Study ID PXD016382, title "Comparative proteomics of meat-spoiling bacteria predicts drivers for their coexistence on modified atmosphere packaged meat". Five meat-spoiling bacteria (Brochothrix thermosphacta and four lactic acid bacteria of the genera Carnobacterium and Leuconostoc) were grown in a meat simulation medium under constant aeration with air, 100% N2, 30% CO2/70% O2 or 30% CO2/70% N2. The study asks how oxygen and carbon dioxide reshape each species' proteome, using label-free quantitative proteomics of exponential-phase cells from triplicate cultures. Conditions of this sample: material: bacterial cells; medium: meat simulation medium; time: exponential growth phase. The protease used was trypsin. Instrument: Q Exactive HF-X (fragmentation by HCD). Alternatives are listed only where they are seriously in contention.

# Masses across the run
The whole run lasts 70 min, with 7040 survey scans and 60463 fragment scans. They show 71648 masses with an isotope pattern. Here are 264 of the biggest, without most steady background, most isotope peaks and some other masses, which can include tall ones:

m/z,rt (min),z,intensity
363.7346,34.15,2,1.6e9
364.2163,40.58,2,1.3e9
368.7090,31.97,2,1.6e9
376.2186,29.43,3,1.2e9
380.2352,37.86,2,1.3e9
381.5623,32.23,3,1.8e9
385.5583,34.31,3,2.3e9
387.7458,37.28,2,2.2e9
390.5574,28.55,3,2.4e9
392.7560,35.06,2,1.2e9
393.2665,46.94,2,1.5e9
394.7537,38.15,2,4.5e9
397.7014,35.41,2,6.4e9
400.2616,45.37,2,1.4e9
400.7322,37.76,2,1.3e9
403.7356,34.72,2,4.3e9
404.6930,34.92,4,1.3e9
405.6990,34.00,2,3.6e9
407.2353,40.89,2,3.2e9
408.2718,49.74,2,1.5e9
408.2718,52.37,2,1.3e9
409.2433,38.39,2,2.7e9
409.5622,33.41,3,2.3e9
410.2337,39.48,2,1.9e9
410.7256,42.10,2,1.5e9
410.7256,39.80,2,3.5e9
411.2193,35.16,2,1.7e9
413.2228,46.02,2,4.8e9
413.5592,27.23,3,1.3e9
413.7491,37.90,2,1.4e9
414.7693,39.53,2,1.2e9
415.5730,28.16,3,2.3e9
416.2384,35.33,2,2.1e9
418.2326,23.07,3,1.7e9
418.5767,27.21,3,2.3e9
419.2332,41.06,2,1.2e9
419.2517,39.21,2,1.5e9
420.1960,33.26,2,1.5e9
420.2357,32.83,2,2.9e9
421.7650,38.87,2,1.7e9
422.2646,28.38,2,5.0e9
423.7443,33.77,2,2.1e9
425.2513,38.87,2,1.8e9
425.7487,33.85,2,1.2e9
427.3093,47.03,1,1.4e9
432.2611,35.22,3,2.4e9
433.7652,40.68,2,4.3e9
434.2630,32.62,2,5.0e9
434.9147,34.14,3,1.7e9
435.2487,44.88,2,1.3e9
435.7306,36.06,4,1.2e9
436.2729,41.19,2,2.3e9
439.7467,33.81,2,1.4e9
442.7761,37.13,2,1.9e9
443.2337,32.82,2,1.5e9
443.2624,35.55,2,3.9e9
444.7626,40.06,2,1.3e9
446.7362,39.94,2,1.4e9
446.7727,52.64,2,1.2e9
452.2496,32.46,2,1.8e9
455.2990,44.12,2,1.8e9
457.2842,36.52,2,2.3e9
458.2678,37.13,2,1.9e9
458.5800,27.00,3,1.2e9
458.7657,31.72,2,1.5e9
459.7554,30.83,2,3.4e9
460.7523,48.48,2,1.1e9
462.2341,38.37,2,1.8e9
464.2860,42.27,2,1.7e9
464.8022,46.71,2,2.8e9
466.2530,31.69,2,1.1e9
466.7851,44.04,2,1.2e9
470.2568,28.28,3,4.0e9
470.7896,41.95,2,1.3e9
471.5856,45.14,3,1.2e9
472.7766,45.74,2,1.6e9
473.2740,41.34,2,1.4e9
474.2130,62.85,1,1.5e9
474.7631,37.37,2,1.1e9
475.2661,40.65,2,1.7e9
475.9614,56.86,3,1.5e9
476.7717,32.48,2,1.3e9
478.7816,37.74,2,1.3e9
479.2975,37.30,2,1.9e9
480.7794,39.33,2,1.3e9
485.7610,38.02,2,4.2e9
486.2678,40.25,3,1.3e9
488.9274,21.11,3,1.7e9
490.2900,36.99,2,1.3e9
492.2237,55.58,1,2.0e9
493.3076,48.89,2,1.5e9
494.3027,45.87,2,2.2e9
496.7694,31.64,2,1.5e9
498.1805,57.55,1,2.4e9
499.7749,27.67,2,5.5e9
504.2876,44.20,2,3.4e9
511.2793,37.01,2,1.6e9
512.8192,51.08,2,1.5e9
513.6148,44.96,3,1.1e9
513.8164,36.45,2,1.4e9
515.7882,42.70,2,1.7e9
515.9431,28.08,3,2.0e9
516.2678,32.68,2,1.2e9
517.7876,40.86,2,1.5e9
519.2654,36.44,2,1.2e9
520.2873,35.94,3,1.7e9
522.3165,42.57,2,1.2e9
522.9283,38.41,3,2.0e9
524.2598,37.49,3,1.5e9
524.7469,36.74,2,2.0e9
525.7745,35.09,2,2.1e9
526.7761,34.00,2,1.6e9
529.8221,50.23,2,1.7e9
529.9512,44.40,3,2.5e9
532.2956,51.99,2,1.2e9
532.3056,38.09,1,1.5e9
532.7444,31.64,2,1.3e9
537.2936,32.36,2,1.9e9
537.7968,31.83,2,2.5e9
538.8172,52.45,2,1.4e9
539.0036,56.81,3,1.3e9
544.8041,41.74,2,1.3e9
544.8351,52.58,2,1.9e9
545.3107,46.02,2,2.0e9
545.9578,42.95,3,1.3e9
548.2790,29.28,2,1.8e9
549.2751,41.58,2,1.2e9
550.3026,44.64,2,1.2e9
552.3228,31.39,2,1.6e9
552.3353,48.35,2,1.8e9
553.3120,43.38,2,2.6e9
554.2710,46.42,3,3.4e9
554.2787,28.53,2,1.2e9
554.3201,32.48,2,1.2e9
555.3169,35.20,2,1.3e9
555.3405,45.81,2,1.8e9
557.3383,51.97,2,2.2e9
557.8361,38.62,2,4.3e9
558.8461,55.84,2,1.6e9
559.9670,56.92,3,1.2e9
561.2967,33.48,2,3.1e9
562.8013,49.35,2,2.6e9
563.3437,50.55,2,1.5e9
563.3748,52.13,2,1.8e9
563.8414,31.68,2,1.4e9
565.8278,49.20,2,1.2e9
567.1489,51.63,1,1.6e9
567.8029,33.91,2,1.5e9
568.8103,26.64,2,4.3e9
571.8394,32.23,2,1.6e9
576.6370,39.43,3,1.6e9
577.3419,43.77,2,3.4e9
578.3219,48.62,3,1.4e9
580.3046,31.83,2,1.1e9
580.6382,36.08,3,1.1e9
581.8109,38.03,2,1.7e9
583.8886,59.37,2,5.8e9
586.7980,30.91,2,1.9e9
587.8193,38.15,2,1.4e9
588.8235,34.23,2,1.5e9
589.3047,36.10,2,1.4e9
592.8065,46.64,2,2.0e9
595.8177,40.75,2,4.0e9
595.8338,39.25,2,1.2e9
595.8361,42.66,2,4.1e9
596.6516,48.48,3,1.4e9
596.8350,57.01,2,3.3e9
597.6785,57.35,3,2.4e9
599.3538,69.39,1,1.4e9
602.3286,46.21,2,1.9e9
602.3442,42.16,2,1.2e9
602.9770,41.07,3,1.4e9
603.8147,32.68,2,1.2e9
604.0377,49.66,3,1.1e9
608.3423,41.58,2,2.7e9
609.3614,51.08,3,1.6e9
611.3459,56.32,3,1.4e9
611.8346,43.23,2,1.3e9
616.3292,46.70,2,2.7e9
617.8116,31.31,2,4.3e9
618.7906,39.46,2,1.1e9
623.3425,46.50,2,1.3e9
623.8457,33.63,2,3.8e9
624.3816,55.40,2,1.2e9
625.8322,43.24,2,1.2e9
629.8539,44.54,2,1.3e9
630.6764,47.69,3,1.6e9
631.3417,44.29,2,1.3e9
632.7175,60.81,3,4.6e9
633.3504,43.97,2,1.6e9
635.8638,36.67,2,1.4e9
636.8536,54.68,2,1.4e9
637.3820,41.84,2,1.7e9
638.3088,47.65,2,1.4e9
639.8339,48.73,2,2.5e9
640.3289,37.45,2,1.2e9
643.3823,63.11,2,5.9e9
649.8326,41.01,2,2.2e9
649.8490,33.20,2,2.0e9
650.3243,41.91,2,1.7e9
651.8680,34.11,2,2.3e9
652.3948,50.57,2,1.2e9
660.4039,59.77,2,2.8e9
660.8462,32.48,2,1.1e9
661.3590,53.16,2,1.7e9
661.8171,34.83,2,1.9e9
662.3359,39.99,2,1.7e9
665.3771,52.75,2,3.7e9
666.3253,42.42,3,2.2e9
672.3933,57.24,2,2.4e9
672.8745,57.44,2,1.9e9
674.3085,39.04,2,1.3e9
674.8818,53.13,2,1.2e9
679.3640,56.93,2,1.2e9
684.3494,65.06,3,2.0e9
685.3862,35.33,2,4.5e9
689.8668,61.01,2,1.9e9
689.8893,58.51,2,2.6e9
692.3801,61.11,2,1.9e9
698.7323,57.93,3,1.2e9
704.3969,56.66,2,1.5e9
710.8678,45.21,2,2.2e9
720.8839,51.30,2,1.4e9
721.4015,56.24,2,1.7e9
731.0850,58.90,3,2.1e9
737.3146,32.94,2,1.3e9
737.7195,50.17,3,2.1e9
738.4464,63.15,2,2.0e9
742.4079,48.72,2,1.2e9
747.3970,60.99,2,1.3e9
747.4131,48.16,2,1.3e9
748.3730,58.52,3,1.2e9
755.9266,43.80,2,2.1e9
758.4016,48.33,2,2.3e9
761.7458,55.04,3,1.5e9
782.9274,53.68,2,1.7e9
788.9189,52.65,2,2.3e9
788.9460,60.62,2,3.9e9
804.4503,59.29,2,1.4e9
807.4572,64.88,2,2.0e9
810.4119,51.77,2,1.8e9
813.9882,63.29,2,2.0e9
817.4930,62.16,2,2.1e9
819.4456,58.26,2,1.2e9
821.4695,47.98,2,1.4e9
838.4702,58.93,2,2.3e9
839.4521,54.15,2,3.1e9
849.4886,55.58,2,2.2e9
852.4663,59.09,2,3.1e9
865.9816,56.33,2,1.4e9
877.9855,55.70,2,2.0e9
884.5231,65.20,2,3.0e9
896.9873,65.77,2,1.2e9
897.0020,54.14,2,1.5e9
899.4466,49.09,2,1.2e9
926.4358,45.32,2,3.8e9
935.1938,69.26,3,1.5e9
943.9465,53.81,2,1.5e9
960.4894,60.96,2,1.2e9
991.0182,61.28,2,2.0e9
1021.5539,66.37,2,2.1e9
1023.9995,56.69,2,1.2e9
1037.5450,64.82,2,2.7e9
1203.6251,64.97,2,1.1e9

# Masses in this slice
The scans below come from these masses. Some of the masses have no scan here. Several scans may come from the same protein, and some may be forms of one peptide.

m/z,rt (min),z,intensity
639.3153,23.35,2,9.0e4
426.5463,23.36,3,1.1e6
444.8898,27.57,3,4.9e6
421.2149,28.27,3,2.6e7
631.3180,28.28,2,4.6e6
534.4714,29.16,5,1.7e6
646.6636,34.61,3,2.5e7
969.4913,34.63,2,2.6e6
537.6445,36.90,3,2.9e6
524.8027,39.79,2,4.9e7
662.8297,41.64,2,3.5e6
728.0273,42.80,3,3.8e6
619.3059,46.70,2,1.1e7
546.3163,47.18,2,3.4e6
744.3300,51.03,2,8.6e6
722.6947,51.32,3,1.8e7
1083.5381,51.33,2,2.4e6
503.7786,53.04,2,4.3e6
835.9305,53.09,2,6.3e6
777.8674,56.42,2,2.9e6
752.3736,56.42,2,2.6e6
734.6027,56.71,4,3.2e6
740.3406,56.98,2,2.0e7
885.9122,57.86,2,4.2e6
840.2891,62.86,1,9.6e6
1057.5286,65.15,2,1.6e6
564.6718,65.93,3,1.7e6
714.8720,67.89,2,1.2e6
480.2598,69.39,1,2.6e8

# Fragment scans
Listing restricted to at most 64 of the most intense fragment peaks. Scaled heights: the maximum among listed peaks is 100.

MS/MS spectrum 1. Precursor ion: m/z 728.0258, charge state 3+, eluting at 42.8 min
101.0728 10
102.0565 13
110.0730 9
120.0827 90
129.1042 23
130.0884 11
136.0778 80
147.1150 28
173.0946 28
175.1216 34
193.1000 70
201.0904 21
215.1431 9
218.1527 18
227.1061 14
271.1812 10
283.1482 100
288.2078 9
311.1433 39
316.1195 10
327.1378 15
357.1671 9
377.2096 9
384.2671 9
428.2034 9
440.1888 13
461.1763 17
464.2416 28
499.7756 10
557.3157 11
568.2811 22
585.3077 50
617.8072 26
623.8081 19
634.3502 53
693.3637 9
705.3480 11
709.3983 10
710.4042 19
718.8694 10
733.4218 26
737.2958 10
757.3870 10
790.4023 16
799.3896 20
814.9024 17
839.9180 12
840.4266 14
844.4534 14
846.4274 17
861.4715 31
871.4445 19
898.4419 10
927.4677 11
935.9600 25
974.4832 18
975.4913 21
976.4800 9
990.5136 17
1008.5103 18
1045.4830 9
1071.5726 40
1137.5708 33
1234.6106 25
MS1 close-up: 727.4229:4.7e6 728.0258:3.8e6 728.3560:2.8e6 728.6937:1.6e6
Possible sequences:
  KNDNIPSEM(ox)FEQVGISTEK	99%
Peaks accounted for:
120.0827,immonium F
634.3502,y6+
585.3077,b5+
861.4715,y8+
464.2416,y4+
147.1150,y1+
733.4218,y7+
129.1042,y1-H2O+
568.2811,b5-NH3+
799.3896,y14++
461.1763,int. PSEM(ox)
990.5136,y9+
844.4534,y8-NH3+
102.0565,immonium E
557.3157,a5+
130.0884,y1-NH3+
898.4419,b8+
737.2958,int. PSEM(ox)FE
101.0728,immonium Q
377.2096,y3+
1045.4830,b9+

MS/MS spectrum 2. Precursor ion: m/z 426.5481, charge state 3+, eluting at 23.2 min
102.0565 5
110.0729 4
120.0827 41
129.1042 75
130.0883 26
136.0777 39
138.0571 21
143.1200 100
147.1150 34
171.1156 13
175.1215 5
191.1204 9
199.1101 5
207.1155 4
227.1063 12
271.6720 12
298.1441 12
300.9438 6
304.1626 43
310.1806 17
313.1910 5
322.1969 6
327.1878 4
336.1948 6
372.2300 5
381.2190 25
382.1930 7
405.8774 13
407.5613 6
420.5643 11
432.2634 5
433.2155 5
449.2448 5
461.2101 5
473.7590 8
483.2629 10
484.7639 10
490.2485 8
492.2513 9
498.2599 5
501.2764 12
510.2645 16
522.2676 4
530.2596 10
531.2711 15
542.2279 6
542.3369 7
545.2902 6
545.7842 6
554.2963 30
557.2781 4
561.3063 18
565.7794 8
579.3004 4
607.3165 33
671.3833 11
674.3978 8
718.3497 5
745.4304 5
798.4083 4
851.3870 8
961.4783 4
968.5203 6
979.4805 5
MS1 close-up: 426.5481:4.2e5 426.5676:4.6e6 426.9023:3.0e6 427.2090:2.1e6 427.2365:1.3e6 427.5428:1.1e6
Possible sequences:
  FASQQHGSM(ox)IR	90%
Peaks accounted for:
120.0827,immonium F
530.2596,y9++
191.1204,a2+
565.7794,y10++
498.2599,y9-CH4SO++
175.1215,y1+
110.0729,immonium H
579.3004,y5+

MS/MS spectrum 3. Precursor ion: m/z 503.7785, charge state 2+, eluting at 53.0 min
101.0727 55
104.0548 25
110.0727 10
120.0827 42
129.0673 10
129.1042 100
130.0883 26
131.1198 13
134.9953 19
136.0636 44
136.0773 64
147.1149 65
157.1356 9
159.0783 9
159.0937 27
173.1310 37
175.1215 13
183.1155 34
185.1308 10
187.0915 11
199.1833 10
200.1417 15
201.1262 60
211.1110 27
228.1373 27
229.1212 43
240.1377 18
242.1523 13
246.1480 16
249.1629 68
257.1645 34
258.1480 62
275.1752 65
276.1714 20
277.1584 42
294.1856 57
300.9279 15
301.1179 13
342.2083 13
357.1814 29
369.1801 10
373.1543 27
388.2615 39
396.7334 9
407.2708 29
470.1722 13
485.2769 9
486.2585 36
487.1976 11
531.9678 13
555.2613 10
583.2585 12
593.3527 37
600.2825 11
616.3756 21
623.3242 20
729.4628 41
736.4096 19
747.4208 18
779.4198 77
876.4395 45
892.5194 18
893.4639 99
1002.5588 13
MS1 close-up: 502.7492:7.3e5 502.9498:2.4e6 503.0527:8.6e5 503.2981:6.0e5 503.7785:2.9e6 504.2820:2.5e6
Possible sequences:
  INGEWLFK	99%
Peaks accounted for:
129.1042,y1-H2O+
893.4639,y7+
779.4198,y6+
147.1149,y1+
294.1856,y2+
876.4395,y7-NH3+
120.0827,immonium F
277.1584,y2-NH3+
593.3527,y4+
257.1645,a3+
407.2708,y3+
159.0937,immonium W
211.1110,b2-NH3+
228.1373,b2+
373.1543,int. GEW
130.0883,y1-NH3+
200.1417,a2+
301.1179,int. NGE
583.2585,b5-NH3+
600.2825,b5+
487.1976,int. NGEW

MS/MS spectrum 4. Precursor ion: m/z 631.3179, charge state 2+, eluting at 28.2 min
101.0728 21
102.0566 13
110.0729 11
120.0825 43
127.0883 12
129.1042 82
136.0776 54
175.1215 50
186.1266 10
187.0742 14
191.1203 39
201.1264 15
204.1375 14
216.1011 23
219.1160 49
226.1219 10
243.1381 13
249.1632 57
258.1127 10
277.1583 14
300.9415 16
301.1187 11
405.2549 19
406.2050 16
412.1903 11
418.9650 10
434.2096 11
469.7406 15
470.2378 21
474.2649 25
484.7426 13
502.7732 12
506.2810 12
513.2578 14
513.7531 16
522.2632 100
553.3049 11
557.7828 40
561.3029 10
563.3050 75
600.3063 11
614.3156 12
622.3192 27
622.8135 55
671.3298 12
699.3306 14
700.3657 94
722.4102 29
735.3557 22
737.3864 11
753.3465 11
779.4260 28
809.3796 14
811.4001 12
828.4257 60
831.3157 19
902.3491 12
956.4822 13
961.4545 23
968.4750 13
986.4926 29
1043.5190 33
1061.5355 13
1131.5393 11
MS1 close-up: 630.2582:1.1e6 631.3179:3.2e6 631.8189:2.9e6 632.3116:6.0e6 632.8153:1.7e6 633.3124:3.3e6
Compared with scan 2, this peptide measures about 16.00 Da lighter. The peaks in common include scan 2's y1+. Shifted by that mass, divided by the ion's charge: scan 2's y5+ to 563.3050, y9++ to 522.2632, y10++ to 557.7828.
Possible sequences:
  FASQQHGSMIR	99%
Peaks accounted for:
522.2632,y9++
700.3657,y6+
563.3050,y5+
828.4257,y7+
175.1215,y1+
219.1160,b2+
120.0825,immonium F
557.7828,y10++
191.1203,a2+
1043.5190,y9+
216.1011,int. SQ
101.0728,immonium Q
470.2378,y8-NH3++
406.2050,y7-NH3++
513.7531,y9-NH3++
469.7406,y8-H2O++
699.3306,b6+
513.2578,y9-H2O++
956.4822,y8+
811.4001,y7-NH3+
506.2810,y4+
110.0729,immonium H
434.2096,b4+

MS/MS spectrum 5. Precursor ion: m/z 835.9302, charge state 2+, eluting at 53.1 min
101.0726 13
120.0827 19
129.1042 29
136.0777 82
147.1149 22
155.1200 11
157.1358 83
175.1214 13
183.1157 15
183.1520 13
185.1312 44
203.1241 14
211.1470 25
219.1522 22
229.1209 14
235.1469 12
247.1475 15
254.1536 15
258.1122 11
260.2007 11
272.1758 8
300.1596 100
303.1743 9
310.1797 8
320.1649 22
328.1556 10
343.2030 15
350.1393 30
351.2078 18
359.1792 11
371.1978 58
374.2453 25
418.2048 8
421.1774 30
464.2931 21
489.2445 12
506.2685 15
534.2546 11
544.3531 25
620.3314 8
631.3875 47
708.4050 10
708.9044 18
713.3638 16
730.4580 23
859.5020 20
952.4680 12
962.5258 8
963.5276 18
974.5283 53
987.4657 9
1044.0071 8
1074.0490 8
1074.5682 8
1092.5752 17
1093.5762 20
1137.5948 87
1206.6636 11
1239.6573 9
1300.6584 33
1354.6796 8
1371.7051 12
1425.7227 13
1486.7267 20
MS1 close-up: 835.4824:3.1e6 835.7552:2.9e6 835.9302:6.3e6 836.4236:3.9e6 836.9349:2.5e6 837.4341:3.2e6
Possible sequences:
  AIDAYYDEVSGLNLK	99%
Peaks accounted for:
300.1596,b3+
1137.5948,y10+
157.1358,a2+
136.0777,immonium Y
371.1978,b4+
974.5283,y9+
631.3875,y6+
185.1312,b2+
1300.6584,y11+
350.1393,int. DAY
129.1042,y1-H2O+
374.2453,y3+
544.3531,y5+
730.4580,y7+
147.1149,y1+
1486.7267,y13+
859.5020,y8+
343.2030,a4+
229.1209,int. ID
1371.7051,y12+
260.2007,y2+
1354.6796,y12-NH3+

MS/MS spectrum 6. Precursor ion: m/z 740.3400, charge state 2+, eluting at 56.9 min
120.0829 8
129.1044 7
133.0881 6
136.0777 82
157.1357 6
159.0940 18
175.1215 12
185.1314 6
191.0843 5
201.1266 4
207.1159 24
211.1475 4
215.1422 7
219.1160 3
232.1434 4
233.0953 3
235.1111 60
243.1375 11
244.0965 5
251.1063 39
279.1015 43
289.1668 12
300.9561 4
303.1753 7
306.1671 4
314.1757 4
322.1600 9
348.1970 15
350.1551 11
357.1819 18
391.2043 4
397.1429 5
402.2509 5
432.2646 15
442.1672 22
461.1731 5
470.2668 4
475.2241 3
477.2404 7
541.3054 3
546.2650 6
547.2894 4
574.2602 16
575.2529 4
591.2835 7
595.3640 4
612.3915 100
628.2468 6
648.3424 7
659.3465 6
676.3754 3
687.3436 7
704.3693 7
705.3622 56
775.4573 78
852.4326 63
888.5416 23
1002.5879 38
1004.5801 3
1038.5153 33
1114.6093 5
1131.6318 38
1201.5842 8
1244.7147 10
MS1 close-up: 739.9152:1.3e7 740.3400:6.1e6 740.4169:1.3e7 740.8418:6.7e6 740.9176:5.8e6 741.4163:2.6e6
Possible sequences:
  DYYWFGTDSLGR	99%
Peaks accounted for:
136.0777,immonium Y
852.4326,y8+
705.3622,y7+
279.1015,b2+
251.1063,a2+
1038.5153,y9+
442.1672,b3+
159.0940,immonium W
432.2646,y4+
175.1215,y1+
350.1551,int. YW
322.1600,int. YW-CO
120.0829,immonium F
1201.5842,y10+
648.3424,y6+
628.2468,b4+
201.1266,int. SL
547.2894,y5+
232.1434,y2+

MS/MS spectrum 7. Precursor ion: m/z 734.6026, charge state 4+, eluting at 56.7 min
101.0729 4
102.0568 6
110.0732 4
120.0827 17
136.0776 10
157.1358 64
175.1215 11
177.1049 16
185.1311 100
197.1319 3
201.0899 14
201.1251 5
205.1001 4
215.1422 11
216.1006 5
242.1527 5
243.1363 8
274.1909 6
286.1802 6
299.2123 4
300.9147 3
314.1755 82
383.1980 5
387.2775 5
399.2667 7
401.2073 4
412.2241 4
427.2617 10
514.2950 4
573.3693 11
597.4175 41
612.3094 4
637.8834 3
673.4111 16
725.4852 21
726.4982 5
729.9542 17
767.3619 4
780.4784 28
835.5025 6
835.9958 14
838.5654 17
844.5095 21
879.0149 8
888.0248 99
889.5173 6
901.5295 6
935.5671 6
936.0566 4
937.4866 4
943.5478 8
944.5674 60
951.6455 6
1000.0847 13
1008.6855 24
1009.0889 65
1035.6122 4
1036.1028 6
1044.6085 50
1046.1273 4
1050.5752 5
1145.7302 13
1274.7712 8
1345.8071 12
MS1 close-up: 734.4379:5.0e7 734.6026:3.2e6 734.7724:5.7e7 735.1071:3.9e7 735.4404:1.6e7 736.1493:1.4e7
Possible sequences: unassigned

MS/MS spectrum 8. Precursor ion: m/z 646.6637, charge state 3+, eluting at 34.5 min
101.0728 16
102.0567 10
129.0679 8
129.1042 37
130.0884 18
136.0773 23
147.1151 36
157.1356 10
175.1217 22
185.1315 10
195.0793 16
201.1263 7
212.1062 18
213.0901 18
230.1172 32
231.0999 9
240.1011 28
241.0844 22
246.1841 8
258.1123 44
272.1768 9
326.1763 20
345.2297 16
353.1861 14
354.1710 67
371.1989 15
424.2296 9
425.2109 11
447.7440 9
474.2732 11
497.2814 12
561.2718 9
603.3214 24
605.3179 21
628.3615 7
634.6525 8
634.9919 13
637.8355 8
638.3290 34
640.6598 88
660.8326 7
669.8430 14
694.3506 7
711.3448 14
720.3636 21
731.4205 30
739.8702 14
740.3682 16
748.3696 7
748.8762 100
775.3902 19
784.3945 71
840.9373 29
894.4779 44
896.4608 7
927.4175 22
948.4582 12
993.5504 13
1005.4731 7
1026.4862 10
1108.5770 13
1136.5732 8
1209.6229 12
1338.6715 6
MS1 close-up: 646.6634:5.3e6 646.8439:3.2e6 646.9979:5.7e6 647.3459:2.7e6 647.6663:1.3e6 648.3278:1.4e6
Possible sequences:
  QELAGTETDVYKENNVK	99%
Peaks accounted for:
748.8762,y13++
640.6598,precursor-H2O+++
784.3945,y14++
354.1710,b3-NH3+
894.4779,y7+
258.1123,b2+
129.1042,y1-H2O+
147.1151,y1+
230.1172,a2+
731.4205,y6+
840.9373,y15++
240.1011,b2-H2O+
603.3214,y5+
136.0773,immonium Y
241.0844,b2-NH3+
927.4175,b9-H2O+
605.3179,y10++
720.3636,y12++
775.3902,y14-H2O++
213.0901,int. TE-H2O
130.0884,y1-NH3+
101.0728,a1+
740.3682,y13-NH3++
371.1989,b3+
739.8702,y13-H2O++
353.1861,b3-H2O+
669.8430,y11++
711.3448,b7-H2O+
1108.5770,y9+
993.5504,y8+
497.2814,y8++
1209.6229,y10+
425.2109,b4-NH3+
474.2732,y4+
102.0567,immonium E
157.1356,int. LA-CO
185.1315,int. LA
1026.4862,b10-H2O+
231.0999,int. TE
447.7440,y7++
424.2296,b4-H2O+
246.1841,y2+
129.0679,int. AG
660.8326,y11-H2O++
896.4608,y16-H2O++
1338.6715,y11+
Likely also present: RLEAEGYEGIR (2+), giving y1+ 175.1217, y3+ 345.2297, b8+ 948.4582, b9+ 1005.4731, y10+ 1136.5732

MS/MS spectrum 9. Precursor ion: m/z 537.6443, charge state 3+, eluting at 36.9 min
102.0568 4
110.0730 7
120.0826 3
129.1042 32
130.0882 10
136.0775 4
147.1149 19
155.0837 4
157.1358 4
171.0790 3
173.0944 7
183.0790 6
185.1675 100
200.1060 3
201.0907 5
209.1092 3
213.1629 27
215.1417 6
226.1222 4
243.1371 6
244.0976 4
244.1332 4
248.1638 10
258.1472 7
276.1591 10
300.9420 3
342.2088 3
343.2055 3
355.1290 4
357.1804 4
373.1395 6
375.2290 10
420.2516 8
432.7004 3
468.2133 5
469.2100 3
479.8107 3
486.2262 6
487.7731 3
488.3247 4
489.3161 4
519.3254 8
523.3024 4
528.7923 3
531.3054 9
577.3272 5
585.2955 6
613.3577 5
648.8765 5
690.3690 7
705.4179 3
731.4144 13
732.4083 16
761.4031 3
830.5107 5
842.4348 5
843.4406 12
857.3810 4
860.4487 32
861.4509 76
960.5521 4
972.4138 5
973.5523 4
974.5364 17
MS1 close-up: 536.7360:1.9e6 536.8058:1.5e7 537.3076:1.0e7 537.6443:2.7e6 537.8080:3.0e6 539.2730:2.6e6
Possible sequences:
  EAIAHKVDNLVATTK isolated at M+1	99%
Peaks accounted for:
129.1042,y1-H2O+
147.1149,y1+
732.4083,b14++
130.0882,y1-NH3+
248.1638,y2+
375.2290,b7++
531.3054,precursor-H2O+++
420.2516,y4+
519.3254,y5+
110.0730,immonium H
173.0944,a2+
183.0790,b2-H2O+
613.3577,y11++
201.0907,b2+
648.8765,y12++
102.0568,a1+
960.5521,y9+
343.2055,int. KVD
705.4179,y13++

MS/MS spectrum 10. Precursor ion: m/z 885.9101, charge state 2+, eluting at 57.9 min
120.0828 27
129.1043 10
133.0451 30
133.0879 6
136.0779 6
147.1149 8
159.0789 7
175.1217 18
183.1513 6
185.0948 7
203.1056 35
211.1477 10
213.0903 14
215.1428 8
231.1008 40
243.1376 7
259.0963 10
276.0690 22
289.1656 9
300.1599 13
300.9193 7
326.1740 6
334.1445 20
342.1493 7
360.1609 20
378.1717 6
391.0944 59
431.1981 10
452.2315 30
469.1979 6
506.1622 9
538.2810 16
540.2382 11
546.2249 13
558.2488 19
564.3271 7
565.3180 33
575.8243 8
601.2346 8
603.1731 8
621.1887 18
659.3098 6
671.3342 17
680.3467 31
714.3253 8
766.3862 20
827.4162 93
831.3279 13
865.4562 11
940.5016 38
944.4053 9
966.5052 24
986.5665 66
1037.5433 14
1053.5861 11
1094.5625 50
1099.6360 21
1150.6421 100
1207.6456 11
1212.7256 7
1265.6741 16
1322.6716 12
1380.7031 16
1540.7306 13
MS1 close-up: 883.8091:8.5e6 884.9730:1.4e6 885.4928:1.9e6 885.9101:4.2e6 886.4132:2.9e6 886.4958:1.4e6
Possible sequences:
  TEC(cam)DDPLIFDIYNR	90%
Peaks accounted for:
1150.6421,y9+
827.4162,y6+
391.0944,int. C(cam)DD
231.1008,b2+
940.5016,y7+
203.1056,a2+
565.3180,y4+
680.3467,y5+
133.0451,immonium C(cam)
452.2315,y3+
120.0828,immonium F
276.0690,int. C(cam)D
621.1887,b5+
175.1217,y1+
1380.7031,y11+
1265.6741,y10+
213.0903,b2-H2O+
831.3279,b7+
1540.7306,y12+
1053.5861,y8+
211.1477,int. PL
289.1656,y2+
506.1622,b4+
575.8243,y9++
136.0779,immonium Y
183.1513,int. PL-CO
326.1740,int. DPL
Likely also present: ETFADLGATVSDNFGVK (2+), giving y1+ 147.1149, b3+ 378.1717, y7+ 766.3862, y8+ 865.4562, y9+ 966.5052, y10+ 1037.5433, y11+ 1094.5625, y12+ 1207.6456, y13+ 1322.6716

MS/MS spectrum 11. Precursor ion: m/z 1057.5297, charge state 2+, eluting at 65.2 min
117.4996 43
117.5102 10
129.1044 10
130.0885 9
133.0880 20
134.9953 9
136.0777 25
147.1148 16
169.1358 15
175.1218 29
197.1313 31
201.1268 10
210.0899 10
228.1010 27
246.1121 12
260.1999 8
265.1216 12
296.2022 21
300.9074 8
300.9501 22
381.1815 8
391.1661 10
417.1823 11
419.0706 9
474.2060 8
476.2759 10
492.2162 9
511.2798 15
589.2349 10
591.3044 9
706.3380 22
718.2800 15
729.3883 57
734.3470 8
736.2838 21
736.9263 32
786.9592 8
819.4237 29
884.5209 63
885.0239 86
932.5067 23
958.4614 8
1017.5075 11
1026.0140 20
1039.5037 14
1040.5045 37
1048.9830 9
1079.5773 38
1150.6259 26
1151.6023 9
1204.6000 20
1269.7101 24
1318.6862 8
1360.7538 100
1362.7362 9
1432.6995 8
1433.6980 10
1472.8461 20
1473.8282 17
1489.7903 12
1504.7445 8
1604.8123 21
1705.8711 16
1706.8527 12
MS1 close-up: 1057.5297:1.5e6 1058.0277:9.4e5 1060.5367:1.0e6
Possible sequences:
  GSTYTDEPLAFLLDDSEIK	99%
Peaks accounted for:
1360.7538,y12+
1079.5773,y9+
819.4237,y7+
228.1010,b3-H2O+
1150.6259,y10+
136.0777,immonium Y
932.5067,y8+
706.3380,y6+
1604.8123,y14+
736.2838,b7-H2O+
147.1148,y1+
1705.8711,y15+
1489.7903,y13+
246.1121,b3+
476.2759,y4+
129.1044,y1-H2O+
391.1661,b4-H2O+
130.0885,y1-NH3+
591.3044,y5+
492.2162,b5-H2O+
260.1999,y2+

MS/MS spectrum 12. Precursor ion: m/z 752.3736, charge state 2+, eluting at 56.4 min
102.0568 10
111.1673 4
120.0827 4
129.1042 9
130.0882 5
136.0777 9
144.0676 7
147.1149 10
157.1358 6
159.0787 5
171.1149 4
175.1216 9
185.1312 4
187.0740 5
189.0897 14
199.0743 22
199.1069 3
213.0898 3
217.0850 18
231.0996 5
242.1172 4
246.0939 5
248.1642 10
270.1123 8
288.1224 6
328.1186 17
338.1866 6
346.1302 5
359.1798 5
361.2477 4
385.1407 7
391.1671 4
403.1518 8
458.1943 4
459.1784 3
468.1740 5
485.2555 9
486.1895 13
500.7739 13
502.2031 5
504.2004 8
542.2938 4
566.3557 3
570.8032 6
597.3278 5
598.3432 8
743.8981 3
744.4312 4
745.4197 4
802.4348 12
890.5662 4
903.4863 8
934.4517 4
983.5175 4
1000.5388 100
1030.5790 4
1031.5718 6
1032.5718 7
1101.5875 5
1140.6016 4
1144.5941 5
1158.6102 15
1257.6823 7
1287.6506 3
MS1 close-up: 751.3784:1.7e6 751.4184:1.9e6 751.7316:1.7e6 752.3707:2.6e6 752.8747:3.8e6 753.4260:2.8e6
Possible sequences:
  DTEGTPTGFLFYR	99%
Peaks accounted for:
1000.5388,y8+
199.0743,b2-H2O+
217.0850,b2+
328.1186,b3-H2O+
1158.6102,y10+
189.0897,a2+
486.1895,b5-H2O+
500.7739,y8++
802.4348,y6+
102.0568,immonium E
136.0777,immonium Y
175.1216,y1+
485.2555,y3+
598.3432,y4+
903.4863,y7+
270.1123,int. TEG-H2O
504.2004,b5+
403.1518,b4+
385.1407,b4-H2O+
570.8032,y10-H2O++
338.1866,y2+
288.1224,int. TEG
231.0996,int. TE
1101.5875,y9+
187.0740,int. EG
346.1302,b3+
159.0787,int. GT
1140.6016,y10-H2O+
542.2938,y9-H2O++
120.0827,immonium F
745.4197,y5+
983.5175,y8-NH3+
213.0898,int. TE-H2O
1287.6506,y11+

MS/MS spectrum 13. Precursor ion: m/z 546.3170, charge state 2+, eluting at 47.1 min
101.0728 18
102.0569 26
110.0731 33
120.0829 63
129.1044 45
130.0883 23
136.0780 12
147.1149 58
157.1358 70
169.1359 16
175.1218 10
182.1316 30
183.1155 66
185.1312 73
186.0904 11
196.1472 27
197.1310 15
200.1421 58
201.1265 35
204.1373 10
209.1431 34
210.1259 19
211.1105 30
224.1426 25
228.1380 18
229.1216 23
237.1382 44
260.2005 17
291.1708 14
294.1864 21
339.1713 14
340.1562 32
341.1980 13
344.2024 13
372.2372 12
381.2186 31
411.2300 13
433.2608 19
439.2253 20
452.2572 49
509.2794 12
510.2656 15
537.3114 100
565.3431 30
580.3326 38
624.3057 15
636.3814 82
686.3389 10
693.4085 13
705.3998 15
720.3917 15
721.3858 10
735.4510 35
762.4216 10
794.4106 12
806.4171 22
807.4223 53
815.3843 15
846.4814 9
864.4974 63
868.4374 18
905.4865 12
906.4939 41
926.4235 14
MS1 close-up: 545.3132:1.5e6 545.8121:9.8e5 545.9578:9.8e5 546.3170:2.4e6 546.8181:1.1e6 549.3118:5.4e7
Possible sequences:
  QVEVAIASFK	99%
Peaks accounted for:
537.3114,precursor-H2O++
636.3814,y6+
185.1312,int. AI
157.1358,int. AI-CO
864.4974,y8+
120.0829,immonium F
200.1421,a2+
147.1149,y1+
452.2572,y4+
129.1044,y1-H2O+
201.1265,int. VE-CO
735.4510,y7+
340.1562,b3-NH3+
381.2186,y3+
211.1105,b2-NH3+
565.3431,y5+
102.0569,immonium E
130.0883,y1-NH3+
229.1216,int. VE
294.1864,y2+
439.2253,b4-NH3+
210.1259,b2-H2O+
228.1380,b2+
101.0728,a1+
510.2656,b5-NH3+
339.1713,b3-H2O+
693.4085,b7-H2O+
509.2794,b5-H2O+
846.4814,y8-H2O+
Likely also present: HVPVFIQEDMVGHK (3+), giving b2+ 237.1382, y3+ 341.1980, b4+ 433.2608, b5+ 580.3326, y6+ 686.3389, y7+ 815.3843

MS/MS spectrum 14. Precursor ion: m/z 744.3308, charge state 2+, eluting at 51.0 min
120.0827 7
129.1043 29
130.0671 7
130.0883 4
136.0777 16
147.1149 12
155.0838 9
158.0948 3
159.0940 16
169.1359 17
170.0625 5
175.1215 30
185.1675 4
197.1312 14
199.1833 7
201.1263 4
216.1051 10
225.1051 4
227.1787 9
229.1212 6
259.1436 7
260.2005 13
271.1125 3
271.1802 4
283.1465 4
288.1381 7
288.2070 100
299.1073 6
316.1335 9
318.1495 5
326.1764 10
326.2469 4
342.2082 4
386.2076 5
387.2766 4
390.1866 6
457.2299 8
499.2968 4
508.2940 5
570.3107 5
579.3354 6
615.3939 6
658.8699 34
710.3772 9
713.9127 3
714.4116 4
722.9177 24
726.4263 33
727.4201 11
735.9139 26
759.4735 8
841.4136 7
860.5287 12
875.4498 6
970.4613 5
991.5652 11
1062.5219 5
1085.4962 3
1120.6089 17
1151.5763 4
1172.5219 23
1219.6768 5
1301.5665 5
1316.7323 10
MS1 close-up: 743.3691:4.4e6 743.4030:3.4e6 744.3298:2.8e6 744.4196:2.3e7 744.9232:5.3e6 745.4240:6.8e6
Possible sequences:
  WESDEMMAAVYR	99%
Peaks accounted for:
175.1215,y1+
1172.5219,y10+
136.0777,immonium Y
159.0940,immonium W
316.1335,b2+
710.3772,y6+
841.4136,y7+
288.1381,a2+
579.3354,y5+
508.2940,y4+
1301.5665,y11+
970.4613,y8+
1085.4962,y9+
158.0948,y1-NH3+

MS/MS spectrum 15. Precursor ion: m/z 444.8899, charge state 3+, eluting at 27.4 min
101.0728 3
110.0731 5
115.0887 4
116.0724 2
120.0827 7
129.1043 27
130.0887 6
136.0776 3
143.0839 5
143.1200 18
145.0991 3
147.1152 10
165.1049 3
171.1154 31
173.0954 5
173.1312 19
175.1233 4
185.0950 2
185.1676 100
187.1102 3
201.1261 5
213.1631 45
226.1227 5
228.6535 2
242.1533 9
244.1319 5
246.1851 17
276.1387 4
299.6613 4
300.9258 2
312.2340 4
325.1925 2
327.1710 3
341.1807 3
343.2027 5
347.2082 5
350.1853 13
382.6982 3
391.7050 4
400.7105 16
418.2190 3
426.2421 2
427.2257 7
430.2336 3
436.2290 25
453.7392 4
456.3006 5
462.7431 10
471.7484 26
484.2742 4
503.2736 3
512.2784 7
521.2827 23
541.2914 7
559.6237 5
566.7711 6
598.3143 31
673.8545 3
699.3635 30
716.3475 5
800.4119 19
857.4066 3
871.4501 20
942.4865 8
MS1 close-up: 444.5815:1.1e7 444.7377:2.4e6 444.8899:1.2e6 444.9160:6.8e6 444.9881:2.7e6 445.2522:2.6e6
Possible sequences: no peptide assigned

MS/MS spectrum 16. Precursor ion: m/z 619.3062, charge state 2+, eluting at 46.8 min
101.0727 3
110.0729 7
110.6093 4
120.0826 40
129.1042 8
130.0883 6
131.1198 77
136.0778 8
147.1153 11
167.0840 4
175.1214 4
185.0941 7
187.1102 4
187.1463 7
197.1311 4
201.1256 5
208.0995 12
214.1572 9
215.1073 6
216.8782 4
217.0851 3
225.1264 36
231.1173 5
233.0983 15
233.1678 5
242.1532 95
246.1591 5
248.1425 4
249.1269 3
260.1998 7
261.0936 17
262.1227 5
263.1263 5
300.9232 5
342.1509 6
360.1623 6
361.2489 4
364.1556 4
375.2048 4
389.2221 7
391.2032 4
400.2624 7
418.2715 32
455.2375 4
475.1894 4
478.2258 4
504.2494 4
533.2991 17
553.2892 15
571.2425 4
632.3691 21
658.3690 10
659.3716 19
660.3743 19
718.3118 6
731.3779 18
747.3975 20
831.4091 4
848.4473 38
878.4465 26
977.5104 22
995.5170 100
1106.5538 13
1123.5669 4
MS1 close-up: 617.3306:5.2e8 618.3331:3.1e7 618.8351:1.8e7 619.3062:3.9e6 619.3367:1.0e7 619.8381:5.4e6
Possible sequences:
  EMVFLNEEAR	98%
Peaks accounted for:
120.0826,immonium F
878.4465,y7+
977.5104,y8+
731.3779,y6+
261.0936,b2+
233.0983,a2+
360.1623,b3+
342.1509,b3-H2O+
246.1591,y2+
504.2494,y4+
175.1214,y1+
375.2048,y3+

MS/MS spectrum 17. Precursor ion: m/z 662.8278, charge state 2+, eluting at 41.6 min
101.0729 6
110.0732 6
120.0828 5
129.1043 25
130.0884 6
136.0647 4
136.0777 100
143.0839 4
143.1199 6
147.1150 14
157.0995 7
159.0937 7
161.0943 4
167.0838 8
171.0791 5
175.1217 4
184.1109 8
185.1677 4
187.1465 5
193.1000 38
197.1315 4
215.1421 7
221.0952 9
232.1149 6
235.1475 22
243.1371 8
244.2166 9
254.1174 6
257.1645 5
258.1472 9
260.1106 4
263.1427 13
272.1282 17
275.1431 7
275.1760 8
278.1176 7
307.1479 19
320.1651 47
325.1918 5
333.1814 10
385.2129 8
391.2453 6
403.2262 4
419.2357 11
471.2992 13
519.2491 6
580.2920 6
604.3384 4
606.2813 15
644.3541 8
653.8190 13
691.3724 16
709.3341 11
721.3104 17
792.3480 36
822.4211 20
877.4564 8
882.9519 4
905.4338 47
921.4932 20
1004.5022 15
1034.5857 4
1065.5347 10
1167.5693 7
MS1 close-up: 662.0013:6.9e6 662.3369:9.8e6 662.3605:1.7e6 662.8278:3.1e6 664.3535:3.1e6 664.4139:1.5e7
Possible sequences:
  QMSTWSTDLQK	90%
Peaks accounted for:
129.1043,y1-H2O+
721.3104,b6+
691.3724,y6+
147.1150,y1+
653.8190,precursor-H2O++
1065.5347,y9+
258.1472,y2-NH3+
275.1760,y2+
877.4564,y7+
159.0937,immonium W
232.1149,a2+
101.0729,a1+
130.0884,y1-NH3+
257.1645,y2-H2O+
604.3384,y5+
260.1106,b2+
Likely also present: STTIVLEQNYR (2+), giving y1+ 175.1217, b4+ 403.2262, y4+ 580.2920, y5+ 709.3341, y6+ 822.4211, y7+ 921.4932, y8+ 1034.5857

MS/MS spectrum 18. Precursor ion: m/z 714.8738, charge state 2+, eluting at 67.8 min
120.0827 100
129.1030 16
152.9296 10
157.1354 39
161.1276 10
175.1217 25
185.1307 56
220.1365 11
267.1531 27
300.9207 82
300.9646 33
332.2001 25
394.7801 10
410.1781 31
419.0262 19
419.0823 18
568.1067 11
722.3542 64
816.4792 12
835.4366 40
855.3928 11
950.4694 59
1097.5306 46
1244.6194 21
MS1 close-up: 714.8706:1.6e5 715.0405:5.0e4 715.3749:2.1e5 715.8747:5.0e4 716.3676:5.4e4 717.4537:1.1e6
Possible sequences:
  ALFFDIGDFIDR	99%
Peaks accounted for:
120.0827,immonium F
722.3542,y6+
950.4694,y8+
185.1307,b2+
1097.5306,y9+
835.4366,y7+
157.1354,a2+
410.1781,int. FFD
175.1217,y1+
332.2001,b3+
1244.6194,y10+

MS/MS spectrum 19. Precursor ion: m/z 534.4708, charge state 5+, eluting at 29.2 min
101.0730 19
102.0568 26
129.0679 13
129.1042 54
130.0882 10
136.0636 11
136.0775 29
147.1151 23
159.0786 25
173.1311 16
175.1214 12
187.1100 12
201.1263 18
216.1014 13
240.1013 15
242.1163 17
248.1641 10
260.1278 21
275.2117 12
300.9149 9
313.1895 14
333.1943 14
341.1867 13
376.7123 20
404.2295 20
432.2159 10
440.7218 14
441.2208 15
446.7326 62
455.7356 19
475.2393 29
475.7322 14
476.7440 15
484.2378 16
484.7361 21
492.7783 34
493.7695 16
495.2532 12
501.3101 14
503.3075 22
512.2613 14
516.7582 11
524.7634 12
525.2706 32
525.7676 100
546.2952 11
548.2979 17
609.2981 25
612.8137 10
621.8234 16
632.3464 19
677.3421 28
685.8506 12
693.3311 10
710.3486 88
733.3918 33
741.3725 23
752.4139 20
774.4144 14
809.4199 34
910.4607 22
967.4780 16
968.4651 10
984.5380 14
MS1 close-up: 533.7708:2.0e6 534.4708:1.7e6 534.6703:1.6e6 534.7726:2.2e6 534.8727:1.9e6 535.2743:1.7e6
Possible sequences:
  IGGQHLNYSAEQQEEPEKEPEKK	90%
Peaks accounted for:
710.3486,int. PEKEPE
129.1042,y1-H2O+
492.7783,y8++
136.0775,immonium Y
677.3421,y11-NH3++
102.0568,immonium E
147.1151,y1+
741.3725,y12-NH3++
101.0730,immonium Q
548.2979,y9-H2O++
621.8234,y10++
476.7440,b9-H2O++
501.3101,y4+
512.2613,b10-H2O++
275.2117,y2+
685.8506,y11++
130.0882,y1-NH3+
612.8137,y10-H2O++
Likely also present: VSM(ox)TEVAGTR (2+), giving y1+ 175.1214, b2+ 187.1100, y3+ 333.1943, y4+ 404.2295, y6+ 632.3464, y7+ 733.3918

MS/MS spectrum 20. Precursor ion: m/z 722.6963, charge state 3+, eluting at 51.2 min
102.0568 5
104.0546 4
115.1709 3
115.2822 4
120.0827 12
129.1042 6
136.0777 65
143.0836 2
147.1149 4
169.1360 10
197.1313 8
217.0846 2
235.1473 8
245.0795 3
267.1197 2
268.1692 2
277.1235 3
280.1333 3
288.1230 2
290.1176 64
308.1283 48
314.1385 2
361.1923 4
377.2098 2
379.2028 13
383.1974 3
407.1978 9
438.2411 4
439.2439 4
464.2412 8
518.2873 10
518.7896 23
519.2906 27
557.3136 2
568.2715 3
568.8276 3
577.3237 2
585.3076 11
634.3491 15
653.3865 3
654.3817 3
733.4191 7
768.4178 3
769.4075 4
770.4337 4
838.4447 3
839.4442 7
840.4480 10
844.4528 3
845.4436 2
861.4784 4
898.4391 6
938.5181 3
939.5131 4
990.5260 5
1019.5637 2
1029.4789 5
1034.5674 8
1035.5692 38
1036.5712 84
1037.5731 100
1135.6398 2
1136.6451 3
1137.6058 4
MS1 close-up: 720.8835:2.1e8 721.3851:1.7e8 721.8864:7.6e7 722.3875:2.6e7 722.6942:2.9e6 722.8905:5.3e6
Against scan 1, this peptide measures about 15.99 Da lighter. Recurring here: that scan's b8+, y1+, y3+, y4+, y6+, y7+, y8+ and y9+. Shifted by that mass: scan 1's b9+ to 1029.4789.
Possible sequences:
  KNDNIPSEMFEQVGISTEK	90%
Peaks accounted for:
634.3491,y6+
120.0827,immonium F
585.3076,b5+
464.2412,y4+
733.4191,y7+
129.1042,y1-H2O+
898.4391,b8+
1029.4789,b9+
102.0568,immonium E
990.5260,y9+
104.0546,immonium M
147.1149,y1+
861.4784,y8+
844.4528,y8-NH3+
557.3136,a5+
377.2098,y3+
577.3237,y5+

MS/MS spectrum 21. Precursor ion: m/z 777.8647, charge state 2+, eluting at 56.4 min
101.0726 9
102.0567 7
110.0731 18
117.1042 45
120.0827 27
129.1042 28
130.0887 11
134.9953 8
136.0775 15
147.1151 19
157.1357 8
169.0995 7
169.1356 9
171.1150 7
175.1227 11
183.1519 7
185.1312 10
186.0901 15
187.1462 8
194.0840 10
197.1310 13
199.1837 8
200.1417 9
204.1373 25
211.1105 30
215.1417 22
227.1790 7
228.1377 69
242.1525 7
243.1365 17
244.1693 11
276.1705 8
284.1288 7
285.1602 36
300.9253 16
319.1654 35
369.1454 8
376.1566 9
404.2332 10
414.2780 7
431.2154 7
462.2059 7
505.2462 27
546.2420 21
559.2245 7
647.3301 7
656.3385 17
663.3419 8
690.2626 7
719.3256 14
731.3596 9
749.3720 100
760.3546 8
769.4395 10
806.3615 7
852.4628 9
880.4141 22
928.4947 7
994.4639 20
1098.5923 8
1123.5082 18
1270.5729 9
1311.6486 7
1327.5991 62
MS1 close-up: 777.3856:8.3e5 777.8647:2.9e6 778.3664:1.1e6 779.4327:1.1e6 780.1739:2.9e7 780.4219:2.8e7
Possible sequences:
  VQGFENMPFWN(deam)GK	99%
Peaks accounted for:
749.3720,y6+
228.1377,b2+
1327.5991,y11+
285.1602,b3+
319.1654,y3+
211.1105,b2-NH3+
129.1042,y1-H2O+
120.0827,immonium F
505.2462,y4+
204.1373,y2+
880.4141,y7+
546.2420,int. PFWN(deam)
994.4639,y8+
147.1151,y1+
1123.5082,y9+
186.0901,int. QG
719.3256,y12-H2O++
130.0887,y1-NH3+
1270.5729,y10+
200.1417,a2+
101.0726,immonium Q
102.0567,immonium E
806.3615,b7+
462.2059,int. QGFE
431.2154,int. PFW

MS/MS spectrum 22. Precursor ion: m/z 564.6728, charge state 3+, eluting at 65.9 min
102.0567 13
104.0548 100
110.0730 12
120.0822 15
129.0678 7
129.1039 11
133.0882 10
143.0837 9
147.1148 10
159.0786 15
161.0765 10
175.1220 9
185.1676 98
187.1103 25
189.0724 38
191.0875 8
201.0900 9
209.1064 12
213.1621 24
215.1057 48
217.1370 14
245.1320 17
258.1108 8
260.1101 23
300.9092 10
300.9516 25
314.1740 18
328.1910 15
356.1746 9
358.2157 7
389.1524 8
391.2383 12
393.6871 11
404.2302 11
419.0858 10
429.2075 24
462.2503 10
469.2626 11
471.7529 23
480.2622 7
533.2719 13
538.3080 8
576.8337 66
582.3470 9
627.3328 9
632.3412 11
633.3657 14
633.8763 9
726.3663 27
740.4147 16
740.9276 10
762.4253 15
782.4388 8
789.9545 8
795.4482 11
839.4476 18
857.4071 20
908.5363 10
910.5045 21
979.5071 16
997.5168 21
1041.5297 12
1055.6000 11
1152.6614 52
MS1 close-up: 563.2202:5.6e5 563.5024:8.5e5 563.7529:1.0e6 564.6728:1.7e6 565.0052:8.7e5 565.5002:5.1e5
Possible sequences:
  IVDVLPFLEKFPFK	99%
Peaks accounted for:
185.1676,a2+
576.8337,y9++
1152.6614,y9+
213.1621,b2+
314.1740,int. VDV
740.4147,y12++
328.1910,b3+
120.0822,immonium F
762.4253,int. PFLEKF
633.3657,y10++
102.0567,immonium E
391.2383,y3+
795.4482,y6+
129.1039,y1-H2O+
1055.6000,y8+
908.5363,y7+
147.1148,y1+
789.9545,y13++
538.3080,y4+
358.2157,int. LPF

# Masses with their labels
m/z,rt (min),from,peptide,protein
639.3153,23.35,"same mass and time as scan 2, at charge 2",FASQQHGSM(ox)IR,GNAT family N-acetyltransferase (A0A1D2L1U7)
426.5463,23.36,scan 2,FASQQHGSM(ox)IR,GNAT family N-acetyltransferase (A0A1D2L1U7)
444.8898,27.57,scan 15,unknown,-
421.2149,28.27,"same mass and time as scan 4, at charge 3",FASQQHGSMIR,GNAT family N-acetyltransferase (A0A1D2L1U7)
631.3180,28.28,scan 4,FASQQHGSMIR,GNAT family N-acetyltransferase (A0A1D2L1U7)
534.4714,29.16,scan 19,IGGQHLNYSAEQQEEPEKEPEKK,DUF1385 domain-containing protein (A0A2X0RZM5)
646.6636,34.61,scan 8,QELAGTETDVYKENNVK,oppC
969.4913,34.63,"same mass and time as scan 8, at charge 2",QELAGTETDVYKENNVK,oppC
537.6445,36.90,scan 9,EAIAHKVDNLVATTK isolated at M+1,Serine/threonine protein phosphatase (A0A291KH48)
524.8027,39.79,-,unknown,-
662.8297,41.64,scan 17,QMSTWSTDLQK,recO
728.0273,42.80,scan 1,KNDNIPSEM(ox)FEQVGISTEK,oppC
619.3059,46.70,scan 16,EMVFLNEEAR,GNAT family N-acetyltransferase (A0A1D2L1U7)
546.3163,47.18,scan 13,QVEVAIASFK,DUF1385 domain-containing protein (A0A2X0RZM5)
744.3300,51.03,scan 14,WESDEMMAAVYR,GNAT family N-acetyltransferase (A0A1D2L1U7)
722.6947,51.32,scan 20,KNDNIPSEMFEQVGISTEK,oppC
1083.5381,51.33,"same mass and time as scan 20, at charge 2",KNDNIPSEMFEQVGISTEK,oppC
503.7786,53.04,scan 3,INGEWLFK,GNAT family N-acetyltransferase (A0A1D2L1U7)
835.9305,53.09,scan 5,AIDAYYDEVSGLNLK,recO
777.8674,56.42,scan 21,VQGFENMPFWN(deam)GK,oppC
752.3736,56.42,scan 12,DTEGTPTGFLFYR,GNAT family N-acetyltransferase (A0A1D2L1U7)
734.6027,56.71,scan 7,unknown,-
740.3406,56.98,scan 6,DYYWFGTDSLGR,oppC
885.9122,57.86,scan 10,TEC(cam)DDPLIFDIYNR,GNAT family N-acetyltransferase (A0A1D2L1U7)
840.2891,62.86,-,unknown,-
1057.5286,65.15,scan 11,GSTYTDEPLAFLLDDSEIK,GNAT family N-acetyltransferase (A0A1D2L1U7)
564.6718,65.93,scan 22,IVDVLPFLEKFPFK,GNAT family N-acetyltransferase (A0A1D2L1U7)
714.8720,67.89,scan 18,ALFFDIGDFIDR,Serine/threonine protein phosphatase (A0A291KH48)
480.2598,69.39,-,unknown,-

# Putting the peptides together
- Scans 1, 6, 8, 20 and 21: 4 peptides of ABC transporter permease (oppC, A0A1D2KNP5). These scans cover residues 5-23 and 87-128 of its 340 residues.
- Scans 2, 3, 4, 10, 11, 12, 14, 16 and 22: 8 peptides of GNAT family N-acetyltransferase (CNY62_07445, A0A1D2L1U7). These scans cover residues 171-195, 206-230, 240-249, 268-286, 297-310 and 315-322 of its 406 residues.
- Scans 5 and 17: 2 peptides of DNA repair protein RecO (recO, A0A1D2LHL8). These scans cover residues 220-234 and 241-251 of its 257 residues.
- Scans 9 and 18: 2 peptides of Serine/threonine protein phosphatase (CNY62_08345, A0A291KH48). These scans cover residues 42-53 and 240-254 of its 450 residues.
- Scans 13 and 19: 2 peptides of DUF1385 domain-containing protein (BTBSAS_100038, A0A2X0RZM5). These scans cover residues 70-92 and 284-293 of its 325 residues.